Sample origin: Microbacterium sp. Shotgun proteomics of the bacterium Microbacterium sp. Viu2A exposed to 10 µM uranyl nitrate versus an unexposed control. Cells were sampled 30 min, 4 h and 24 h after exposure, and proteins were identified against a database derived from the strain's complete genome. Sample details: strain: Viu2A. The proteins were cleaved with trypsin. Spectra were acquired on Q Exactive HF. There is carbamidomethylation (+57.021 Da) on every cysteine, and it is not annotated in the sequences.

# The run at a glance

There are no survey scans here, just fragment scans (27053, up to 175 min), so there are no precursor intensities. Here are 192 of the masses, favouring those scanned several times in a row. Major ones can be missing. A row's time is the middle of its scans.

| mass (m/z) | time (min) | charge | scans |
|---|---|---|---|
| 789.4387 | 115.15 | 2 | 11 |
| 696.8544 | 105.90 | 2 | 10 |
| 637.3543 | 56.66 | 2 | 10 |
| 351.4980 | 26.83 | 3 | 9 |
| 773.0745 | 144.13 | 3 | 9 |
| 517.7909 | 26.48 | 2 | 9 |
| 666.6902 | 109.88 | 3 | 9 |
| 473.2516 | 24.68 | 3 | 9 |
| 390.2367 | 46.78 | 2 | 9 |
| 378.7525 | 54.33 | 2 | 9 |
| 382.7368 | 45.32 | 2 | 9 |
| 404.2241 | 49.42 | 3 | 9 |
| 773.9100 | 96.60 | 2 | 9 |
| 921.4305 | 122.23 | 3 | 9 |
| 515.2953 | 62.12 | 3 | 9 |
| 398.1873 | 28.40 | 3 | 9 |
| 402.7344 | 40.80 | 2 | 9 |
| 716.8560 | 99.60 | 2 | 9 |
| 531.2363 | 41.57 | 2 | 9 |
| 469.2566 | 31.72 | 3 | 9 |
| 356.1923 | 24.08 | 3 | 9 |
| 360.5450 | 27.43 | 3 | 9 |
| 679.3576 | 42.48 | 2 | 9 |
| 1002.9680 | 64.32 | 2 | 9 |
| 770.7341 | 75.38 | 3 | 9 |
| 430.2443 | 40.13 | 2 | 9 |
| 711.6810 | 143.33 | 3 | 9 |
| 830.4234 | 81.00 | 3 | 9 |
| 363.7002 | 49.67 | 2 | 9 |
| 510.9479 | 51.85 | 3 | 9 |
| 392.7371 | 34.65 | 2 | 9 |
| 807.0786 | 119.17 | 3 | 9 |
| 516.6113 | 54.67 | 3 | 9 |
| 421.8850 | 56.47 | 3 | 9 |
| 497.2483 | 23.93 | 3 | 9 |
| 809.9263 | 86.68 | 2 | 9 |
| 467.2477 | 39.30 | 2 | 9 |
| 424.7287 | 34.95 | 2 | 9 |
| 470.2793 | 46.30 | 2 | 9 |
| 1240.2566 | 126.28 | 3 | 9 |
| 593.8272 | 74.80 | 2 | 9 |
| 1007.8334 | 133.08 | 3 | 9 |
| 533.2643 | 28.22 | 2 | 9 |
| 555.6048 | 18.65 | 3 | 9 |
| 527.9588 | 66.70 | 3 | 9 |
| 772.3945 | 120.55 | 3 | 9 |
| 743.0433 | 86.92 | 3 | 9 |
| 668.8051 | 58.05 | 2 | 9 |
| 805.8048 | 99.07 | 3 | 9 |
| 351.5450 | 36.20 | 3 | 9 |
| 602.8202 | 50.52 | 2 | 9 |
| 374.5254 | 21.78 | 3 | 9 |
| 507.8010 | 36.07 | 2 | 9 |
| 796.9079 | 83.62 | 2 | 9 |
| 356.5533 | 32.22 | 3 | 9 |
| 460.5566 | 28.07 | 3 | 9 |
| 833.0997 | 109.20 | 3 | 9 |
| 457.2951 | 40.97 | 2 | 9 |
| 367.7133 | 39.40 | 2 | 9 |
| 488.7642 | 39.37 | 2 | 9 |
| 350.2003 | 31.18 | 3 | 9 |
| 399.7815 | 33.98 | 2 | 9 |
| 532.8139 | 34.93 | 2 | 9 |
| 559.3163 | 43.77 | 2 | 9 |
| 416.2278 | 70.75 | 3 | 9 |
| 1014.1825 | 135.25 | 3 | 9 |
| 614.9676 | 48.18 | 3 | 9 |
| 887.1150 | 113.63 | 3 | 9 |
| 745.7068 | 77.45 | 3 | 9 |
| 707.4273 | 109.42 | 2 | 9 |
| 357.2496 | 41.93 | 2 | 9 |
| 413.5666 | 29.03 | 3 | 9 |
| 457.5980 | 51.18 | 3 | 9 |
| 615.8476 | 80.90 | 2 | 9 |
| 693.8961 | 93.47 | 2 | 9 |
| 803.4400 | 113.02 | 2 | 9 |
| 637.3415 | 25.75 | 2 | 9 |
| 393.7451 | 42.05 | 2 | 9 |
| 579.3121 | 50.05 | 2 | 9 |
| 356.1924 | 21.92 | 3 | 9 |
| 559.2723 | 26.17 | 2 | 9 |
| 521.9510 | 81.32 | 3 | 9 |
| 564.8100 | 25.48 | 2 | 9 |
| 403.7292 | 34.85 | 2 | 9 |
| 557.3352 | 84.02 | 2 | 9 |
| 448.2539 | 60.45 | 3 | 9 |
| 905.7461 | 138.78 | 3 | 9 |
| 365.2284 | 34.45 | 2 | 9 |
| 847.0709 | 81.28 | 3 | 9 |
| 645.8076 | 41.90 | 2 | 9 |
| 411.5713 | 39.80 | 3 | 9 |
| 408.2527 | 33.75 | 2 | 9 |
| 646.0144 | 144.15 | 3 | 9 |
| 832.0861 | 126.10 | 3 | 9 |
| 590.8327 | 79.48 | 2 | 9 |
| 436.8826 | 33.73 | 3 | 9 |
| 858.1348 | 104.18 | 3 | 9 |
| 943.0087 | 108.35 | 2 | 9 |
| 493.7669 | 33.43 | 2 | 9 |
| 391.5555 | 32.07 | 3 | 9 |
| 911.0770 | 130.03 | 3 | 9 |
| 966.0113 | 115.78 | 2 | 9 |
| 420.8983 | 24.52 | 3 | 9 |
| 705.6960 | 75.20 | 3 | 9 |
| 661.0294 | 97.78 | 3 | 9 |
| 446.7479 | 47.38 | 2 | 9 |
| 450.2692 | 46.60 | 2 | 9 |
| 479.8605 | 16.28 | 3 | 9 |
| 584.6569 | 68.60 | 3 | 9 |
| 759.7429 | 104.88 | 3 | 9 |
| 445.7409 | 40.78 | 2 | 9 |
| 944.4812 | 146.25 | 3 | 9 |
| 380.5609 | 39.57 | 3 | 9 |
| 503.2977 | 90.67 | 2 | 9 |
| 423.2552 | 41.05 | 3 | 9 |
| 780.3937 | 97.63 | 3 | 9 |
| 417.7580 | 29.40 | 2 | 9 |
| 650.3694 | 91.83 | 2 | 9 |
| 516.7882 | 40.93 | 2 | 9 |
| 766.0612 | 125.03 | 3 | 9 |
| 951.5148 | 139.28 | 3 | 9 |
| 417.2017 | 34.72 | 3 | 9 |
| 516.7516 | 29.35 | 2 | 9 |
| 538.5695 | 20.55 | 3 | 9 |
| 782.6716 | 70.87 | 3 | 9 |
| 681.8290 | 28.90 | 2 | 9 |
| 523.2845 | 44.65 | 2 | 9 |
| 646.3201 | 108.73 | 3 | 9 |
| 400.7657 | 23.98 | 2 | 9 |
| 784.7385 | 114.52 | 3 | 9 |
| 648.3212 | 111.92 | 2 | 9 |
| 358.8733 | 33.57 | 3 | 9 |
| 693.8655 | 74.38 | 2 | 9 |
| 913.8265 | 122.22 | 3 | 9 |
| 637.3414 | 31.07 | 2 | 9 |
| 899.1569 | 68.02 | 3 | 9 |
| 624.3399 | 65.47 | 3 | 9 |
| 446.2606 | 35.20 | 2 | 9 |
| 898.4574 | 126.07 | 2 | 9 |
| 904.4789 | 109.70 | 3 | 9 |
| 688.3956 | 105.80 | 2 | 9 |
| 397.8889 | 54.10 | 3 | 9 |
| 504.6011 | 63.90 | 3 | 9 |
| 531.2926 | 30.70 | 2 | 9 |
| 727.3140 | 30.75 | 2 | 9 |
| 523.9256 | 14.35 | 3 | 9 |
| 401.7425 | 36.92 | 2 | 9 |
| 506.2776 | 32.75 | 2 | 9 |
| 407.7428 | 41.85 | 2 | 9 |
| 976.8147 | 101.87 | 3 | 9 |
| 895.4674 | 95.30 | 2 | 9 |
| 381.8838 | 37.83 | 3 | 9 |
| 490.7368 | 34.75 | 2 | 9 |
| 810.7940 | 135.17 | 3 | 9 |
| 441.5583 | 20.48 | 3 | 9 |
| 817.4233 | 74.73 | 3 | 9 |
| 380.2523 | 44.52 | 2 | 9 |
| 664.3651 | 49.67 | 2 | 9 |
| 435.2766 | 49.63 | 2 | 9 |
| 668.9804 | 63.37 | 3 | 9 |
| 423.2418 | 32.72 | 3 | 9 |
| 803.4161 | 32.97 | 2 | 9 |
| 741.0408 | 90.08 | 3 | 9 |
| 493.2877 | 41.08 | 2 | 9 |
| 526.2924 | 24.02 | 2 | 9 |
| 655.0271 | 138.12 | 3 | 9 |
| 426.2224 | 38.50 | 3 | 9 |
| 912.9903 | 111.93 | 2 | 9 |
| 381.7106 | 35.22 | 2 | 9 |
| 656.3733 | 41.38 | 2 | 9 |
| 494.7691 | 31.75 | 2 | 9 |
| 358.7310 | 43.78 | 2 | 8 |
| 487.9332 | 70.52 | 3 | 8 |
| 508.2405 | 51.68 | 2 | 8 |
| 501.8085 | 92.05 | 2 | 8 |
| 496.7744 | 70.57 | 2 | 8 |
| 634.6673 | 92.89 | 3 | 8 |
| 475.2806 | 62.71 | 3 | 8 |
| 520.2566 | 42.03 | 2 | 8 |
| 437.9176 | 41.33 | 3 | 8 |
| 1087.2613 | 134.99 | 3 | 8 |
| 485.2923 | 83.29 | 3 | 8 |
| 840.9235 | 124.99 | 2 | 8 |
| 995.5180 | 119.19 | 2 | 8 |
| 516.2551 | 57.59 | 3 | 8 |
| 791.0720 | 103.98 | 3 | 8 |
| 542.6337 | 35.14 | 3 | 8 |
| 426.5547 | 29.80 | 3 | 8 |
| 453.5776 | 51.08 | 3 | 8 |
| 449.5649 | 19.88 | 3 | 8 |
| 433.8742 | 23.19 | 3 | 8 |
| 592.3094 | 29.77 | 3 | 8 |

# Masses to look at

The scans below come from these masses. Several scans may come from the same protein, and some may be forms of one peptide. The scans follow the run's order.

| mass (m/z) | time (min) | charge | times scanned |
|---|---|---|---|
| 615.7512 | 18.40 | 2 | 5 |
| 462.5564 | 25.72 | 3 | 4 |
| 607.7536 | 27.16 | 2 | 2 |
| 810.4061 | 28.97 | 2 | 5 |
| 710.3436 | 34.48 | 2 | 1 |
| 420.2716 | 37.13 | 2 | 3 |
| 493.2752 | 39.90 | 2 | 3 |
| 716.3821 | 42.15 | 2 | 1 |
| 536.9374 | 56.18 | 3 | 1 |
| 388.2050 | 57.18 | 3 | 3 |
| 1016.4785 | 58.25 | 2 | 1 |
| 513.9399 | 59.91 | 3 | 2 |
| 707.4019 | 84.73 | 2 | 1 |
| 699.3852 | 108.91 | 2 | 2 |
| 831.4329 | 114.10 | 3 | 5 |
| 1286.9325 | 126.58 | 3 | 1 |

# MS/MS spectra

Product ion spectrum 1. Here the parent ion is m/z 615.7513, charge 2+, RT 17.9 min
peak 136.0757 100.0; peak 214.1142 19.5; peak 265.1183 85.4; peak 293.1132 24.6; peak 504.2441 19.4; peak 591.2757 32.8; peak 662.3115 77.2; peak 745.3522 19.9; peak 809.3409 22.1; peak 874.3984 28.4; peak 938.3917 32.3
Peaks accounted for:
504.24	y4
591.28	y5 +S
662.31	y6 +A
809.34	y7 +M[Oxidation]
938.39	y8 +E
293.11	b2 +YE
745.35	y7-CH4SO
874.40	y8-CH4SO
265.12	a2
136.08	imm. Y
Possible peptides:
  YEEM[Oxidation]ASEAER, probability 0.99
Source protein: Energy-dependent translational throttle protein EttA (ettA, A0ACD4B1E5, Microbacterium maritypicum)

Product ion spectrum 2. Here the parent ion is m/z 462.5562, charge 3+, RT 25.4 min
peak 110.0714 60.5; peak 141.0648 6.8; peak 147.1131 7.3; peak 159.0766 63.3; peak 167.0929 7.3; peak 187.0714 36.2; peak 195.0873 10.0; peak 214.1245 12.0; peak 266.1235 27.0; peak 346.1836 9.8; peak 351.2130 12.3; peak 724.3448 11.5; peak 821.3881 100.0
Peaks accounted for:
346.18	y4
724.34	y8
821.39	y9 +P
187.07	b2 +DA
159.08	a2
167.09	int. GH-CO
195.09	int. GH
266.12	int. AGH
110.07	imm. H
Possible peptides:
  DALAGHPGGTYGGGR, probability 0.90
Source protein: DUF1684 domain-containing protein (MLI01_21750, A0A4Y4BA43, Microbacterium maritypicum)

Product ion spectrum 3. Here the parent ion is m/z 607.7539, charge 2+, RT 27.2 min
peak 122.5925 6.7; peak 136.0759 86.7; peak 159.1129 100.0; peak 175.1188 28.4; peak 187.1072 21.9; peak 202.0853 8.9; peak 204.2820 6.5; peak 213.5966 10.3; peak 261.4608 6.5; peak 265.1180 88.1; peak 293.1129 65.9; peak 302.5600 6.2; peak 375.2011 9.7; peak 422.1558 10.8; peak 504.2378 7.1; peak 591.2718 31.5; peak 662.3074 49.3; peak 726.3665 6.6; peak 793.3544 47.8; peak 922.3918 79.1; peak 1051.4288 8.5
Against scan 1, the neutral mass is about 15.99 Da lighter. Shared peaks include that scan's b2, y4, y5 and y6. Moved by the same mass: that scan's y7 to 793.35, y8 to 922.39.
Peaks accounted for:
175.12	y1 +R
375.20	y3 +AE
504.24	y4 +E
591.27	y5 +S
662.31	y6 +A
793.35	y7 +M
922.39	y8 +E
1051.43	y9 +E
293.11	b2 +YE
422.16	b3 +E
265.12	a2
136.08	imm. Y
Possible peptides:
  YEEMASEAER, probability 0.99
Source protein: Energy-dependent translational throttle protein EttA (ettA, A0ACD4B1E5, Microbacterium maritypicum)

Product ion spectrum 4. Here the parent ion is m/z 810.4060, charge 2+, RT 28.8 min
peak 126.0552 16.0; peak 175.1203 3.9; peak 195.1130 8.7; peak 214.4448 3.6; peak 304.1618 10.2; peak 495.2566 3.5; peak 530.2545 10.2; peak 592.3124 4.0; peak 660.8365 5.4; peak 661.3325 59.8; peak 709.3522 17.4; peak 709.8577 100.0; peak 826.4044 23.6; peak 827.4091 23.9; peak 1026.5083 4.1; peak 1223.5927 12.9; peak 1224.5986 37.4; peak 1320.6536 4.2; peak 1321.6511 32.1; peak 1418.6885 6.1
Peaks accounted for:
175.12	y1 +R
304.16	y2 +E
530.25	y4 +PE
826.40	y7 +PQA
1223.59	y11
1320.65	y12 +P
660.84	y12²⁺
709.35	y13²⁺ +P
495.26	int. PPTAQ
592.31	int. PPPTAQ
827.41	y7 M+1
Possible peptides:
  TTPPPTAQPQAPEER, probability 0.99
Source protein: SseB family protein (F6W70_14340, A0AAD3X1I2, Microbacterium maritypicum)

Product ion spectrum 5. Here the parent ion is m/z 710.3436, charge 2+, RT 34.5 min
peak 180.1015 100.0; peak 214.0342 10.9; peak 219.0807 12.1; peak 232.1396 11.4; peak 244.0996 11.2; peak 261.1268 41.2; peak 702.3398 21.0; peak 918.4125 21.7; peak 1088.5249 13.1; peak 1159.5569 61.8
Peaks accounted for:
702.34	y7
918.41	y9 +DT
1088.52	y11 +GL
1159.56	y12 +A
261.13	b2 +IM[Oxidation]
219.08	int. M[Oxidation]A
Possible peptides:
  IM[Oxidation]AGLDTPSNGEAK, probability 0.90
Source protein: Energy-dependent translational throttle protein EttA (ettA, A0ACD4B1E5, Microbacterium maritypicum)

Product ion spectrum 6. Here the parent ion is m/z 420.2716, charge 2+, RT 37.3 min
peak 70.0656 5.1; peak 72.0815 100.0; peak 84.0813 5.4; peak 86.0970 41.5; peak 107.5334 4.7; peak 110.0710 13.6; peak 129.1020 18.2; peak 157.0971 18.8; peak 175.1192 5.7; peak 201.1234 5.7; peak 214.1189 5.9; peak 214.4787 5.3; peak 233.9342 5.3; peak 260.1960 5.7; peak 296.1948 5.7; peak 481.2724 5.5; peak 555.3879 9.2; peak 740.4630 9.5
Peaks accounted for:
260.20	y2 +IK
555.39	y5 +PVV
740.46	y8 +GGA
157.10	b2 +VG
214.12	b3 +G
481.27	b6 +APV
129.10	a2
296.19	int. PVV
70.07	imm. P
72.08	imm. V
84.08	imm. K-NH3
86.10	imm. L/I
Possible peptides:
  VGGAPVVIK, probability 0.99
Source protein: RimK family alpha-L-glutamate ligase (NMQ05_08345, A0ACD4BB04, Microbacterium maritypicum)

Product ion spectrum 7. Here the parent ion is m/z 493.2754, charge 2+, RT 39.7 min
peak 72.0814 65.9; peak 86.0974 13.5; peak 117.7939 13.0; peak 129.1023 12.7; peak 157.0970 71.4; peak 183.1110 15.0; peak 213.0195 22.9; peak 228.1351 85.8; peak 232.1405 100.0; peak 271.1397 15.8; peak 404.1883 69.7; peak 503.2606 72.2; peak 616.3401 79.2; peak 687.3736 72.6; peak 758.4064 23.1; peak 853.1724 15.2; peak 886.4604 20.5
Peaks accounted for:
232.14	y2 +GR
404.19	y4 +GD
503.26	y5 +V
616.34	y6 +L
687.37	y7 +A
758.41	y8 +A
886.46	y10 +GA
157.10	b2 +VG
228.14	b3 +A
129.10	a2
271.14	int. GAAA
72.08	imm. V
86.10	imm. L/I
Possible peptides:
  VGAAALVGDGR, probability 0.99
Source protein: Cytidine deaminase (F6W70_15160, A0AAD3ZY65, Microbacterium maritypicum)

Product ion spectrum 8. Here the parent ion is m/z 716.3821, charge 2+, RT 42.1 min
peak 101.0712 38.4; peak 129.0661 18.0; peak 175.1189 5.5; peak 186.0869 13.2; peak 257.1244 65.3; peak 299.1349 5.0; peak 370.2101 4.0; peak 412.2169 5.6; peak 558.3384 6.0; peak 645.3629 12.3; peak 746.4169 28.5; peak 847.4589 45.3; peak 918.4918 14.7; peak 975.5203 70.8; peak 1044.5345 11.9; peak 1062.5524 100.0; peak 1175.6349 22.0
Peaks accounted for:
175.12	y1 +R
558.34	y6
645.36	y7 +S
746.42	y8 +T
847.46	y9 +T
918.49	y10 +A
975.52	y11 +G
1062.55	y12 +S
1175.63	y13 +L
129.07	b2 +AG
257.12	b3 +Q
370.21	b4 +L
1044.53	y12-H2O
101.07	a2
186.09	int. GQ
Possible peptides:
  AGQLSGATTSGAAALR, probability 0.99
Source protein: Tyrosine-protein phosphatase (PWF71_10345, A0AAJ5SJW3, Microbacterium maritypicum)

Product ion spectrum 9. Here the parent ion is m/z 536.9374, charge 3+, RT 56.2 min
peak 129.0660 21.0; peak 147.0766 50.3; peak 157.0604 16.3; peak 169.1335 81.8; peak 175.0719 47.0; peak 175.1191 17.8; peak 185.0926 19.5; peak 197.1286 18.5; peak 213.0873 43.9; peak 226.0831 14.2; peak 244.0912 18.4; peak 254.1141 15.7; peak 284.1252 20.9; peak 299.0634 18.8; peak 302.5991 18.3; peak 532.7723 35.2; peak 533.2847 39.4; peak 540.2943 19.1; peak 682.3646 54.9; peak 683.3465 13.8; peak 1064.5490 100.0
Peaks accounted for:
175.12	y1 +R
540.29	y4 +HLD
682.36	y6 +AA
1064.55	y10
175.07	b2 +SS
157.06	b2-H2O
244.09	b3-H2O
147.08	a2
169.13	int. PV-CO
185.09	int. SP
197.13	int. PV
213.09	int. PD
284.13	int. PDA
Possible peptides:
  SSSSPVPDAVAAHLDR, probability 0.90
Source protein: Putative polyprenyl synthetase (MLI01_10950, A0A4Y4B729, Microbacterium maritypicum)

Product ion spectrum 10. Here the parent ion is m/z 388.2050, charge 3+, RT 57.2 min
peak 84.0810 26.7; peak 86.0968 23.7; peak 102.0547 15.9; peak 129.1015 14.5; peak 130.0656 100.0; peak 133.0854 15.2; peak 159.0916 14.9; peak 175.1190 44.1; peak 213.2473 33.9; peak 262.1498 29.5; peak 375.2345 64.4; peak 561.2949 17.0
Peaks accounted for:
175.12	y1 +R
262.15	y2 +S
375.23	y3 +I
561.29	y5 +GE
84.08	imm. K-NH3
86.10	imm. L/I
102.05	imm. E
159.09	imm. W
Possible peptides:
  KWWTGEISR, probability 0.99
Source protein: Aspartyl/glutamyl-tRNA(Asn/Gln) amidotransferase subunit B (gatB, A0A4Y4B2E5, Microbacterium maritypicum)

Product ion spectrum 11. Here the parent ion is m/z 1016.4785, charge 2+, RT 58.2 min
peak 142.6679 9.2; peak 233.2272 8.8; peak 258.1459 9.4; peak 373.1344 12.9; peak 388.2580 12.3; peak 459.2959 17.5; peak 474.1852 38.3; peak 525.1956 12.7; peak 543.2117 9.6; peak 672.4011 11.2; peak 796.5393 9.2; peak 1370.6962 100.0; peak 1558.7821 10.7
Peaks accounted for:
388.26	y3 +LQK
459.30	y4 +A
672.40	y6 +NV
1370.70	y13
1558.78	y15 +ST
373.13	b3 +[Acetyl]-TDN
474.19	b4 +T
258.15	y2-NH3
543.21	b5-H2O
Possible peptides:
  [Acetyl]-TDNTSTPSDEAAQNVALQK, probability 0.90
Source protein: Universal stress protein (NMQ05_02110, A0ACD4B7J3, Microbacterium maritypicum)

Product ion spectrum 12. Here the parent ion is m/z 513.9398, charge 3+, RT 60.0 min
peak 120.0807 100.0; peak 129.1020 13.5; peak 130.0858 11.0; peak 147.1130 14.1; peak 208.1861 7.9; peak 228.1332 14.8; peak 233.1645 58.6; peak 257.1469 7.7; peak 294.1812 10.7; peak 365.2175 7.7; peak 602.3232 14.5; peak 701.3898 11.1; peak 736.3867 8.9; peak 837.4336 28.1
Peaks accounted for:
147.11	y1 +K
294.18	y2 +F
365.22	y3 +A
736.39	y6 +ELE
837.43	y7 +T
129.10	y1-H2O
130.09	y1-NH3
233.16	a2
120.08	imm. F
Possible peptides:
  FIAENKTELEAFK, probability 0.90
Source protein: Uncharacterized protein (NMQ05_06800, A0ACD4BA39, Microbacterium maritypicum)

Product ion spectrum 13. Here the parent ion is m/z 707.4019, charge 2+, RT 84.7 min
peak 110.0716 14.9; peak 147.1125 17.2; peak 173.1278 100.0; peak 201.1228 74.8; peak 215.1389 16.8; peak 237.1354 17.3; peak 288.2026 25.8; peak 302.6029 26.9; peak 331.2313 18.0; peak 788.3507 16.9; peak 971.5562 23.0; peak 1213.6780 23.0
Peaks accounted for:
147.11	y1 +K
331.23	y3 +AI
971.56	y9
1213.68	y11 +LE
201.12	b2 +TV
173.13	a2
Possible peptides:
  TVLENIQDGIAIK, probability 0.90
Source protein: Energy-dependent translational throttle protein EttA (ettA, A0ACD4B1E5, Microbacterium maritypicum)

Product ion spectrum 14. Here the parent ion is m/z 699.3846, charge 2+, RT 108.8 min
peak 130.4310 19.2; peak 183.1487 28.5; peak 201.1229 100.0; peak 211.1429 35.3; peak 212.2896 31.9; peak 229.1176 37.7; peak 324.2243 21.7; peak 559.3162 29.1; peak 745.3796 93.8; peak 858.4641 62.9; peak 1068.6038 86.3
Peaks accounted for:
559.32	y5
745.38	y7 +AD
858.46	y8 +L
1068.60	y10 +PL
229.12	b2 +DI
201.12	a2
183.15	int. PL-CO
211.14	int. PL
324.22	int. PLL
Possible peptides:
  DITPLLADAEALR, probability 0.90
Source protein: Adenine phosphoribosyltransferase (apt, A0A4Y4B4T3, Microbacterium maritypicum)

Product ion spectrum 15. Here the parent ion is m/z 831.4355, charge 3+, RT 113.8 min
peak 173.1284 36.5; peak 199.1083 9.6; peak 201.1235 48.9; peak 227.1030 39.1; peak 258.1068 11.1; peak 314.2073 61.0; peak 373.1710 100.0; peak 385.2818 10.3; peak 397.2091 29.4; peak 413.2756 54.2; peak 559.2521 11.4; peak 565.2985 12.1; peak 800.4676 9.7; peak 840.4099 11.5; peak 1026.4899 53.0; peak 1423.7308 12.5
Peaks accounted for:
373.17	y3 +PEQ
559.25	y4 +W
201.12	b2 +SI
314.21	b3 +L
413.28	b4 +V
258.11	y2-H2O
173.13	a2
385.28	a4
199.11	int. PE-CO
227.10	int. PE
397.21	int. PLGE
Possible peptides:
  SILVVPLGESVPDEQKEIWPEQ, probability 0.60
Source protein: Universal stress protein (NMQ05_02110, A0ACD4B7J3, Microbacterium maritypicum), if the peptide is right

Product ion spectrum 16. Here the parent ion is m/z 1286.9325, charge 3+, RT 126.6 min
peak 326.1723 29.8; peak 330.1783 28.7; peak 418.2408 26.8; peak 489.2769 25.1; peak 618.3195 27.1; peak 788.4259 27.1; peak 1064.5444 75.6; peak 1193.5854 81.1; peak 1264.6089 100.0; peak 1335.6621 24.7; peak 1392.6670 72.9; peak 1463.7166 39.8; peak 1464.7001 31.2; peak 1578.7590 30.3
Peaks accounted for:
418.24	y4
489.28	y5 +A
618.32	y6 +E
788.43	y8 +AV
1064.54	y10 +FE
1193.59	y11 +E
1264.61	y12 +A
1335.66	y13 +A
1392.67	y14 +G
1463.72	y15 +A
1578.76	y16 +D
330.18	b3-H2O
326.17	int. PID
Possible peptides:
  FVTYEDPDGYVHSAPIDINFDAGAAEFEAVEATAAR, probability 0.90
Source protein: Universal stress protein (NMQ05_02110, A0ACD4B7J3, Microbacterium maritypicum)

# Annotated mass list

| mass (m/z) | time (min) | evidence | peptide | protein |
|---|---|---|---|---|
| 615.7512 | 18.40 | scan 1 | YEEM[Oxidation]ASEAER | ettA |
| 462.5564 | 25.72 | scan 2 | DALAGHPGGTYGGGR | DUF1684 domain-containing protein (A0A4Y4BA43) |
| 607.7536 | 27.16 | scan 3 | YEEMASEAER | ettA |
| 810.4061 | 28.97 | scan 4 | TTPPPTAQPQAPEER | SseB family protein (A0AAD3X1I2) |
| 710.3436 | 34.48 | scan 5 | IM[Oxidation]AGLDTPSNGEAK | ettA |
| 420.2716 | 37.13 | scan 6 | VGGAPVVIK | RimK family alpha-L-glutamate ligase (A0ACD4BB04) |
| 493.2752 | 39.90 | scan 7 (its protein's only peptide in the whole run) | VGAAALVGDGR | Cytidine deaminase (A0AAD3ZY65) (rests on one peptide) |
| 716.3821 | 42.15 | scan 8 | AGQLSGATTSGAAALR | Tyrosine-protein phosphatase (A0AAJ5SJW3) |
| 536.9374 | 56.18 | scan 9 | SSSSPVPDAVAAHLDR | Putative polyprenyl synthetase (A0A4Y4B729) |
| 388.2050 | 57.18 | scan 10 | KWWTGEISR | gatB |
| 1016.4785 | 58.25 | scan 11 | [Acetyl]-TDNTSTPSDEAAQNVALQK | Universal stress protein (A0ACD4B7J3) |
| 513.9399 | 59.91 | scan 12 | FIAENKTELEAFK | Uncharacterized protein (A0ACD4BA39) |
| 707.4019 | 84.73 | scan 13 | TVLENIQDGIAIK | ettA |
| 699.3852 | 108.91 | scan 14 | DITPLLADAEALR | apt |
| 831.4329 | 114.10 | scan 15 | SILVVPLGESVPDEQKEIWPEQ (uncertain) | Universal stress protein (A0ACD4B7J3), if the peptide is right |
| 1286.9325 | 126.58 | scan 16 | FVTYEDPDGYVHSAPIDINFDAGAAEFEAVEATAAR | Universal stress protein (A0ACD4B7J3) |

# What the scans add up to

- Scans 1, 3, 5 and 13: 3 peptides of Energy-dependent translational throttle protein EttA (ettA, A0ACD4B1E5, Microbacterium maritypicum). These scans cover residues 50-63, 84-96 and 292-301 of its 559 residues.
- Scans 11 and 16: 2 peptides of Universal stress protein (NMQ05_02110, A0ACD4B7J3, Microbacterium maritypicum). These scans cover residues 2-20 and 59-94 of its 181 residues. Scan 15 may belong here too.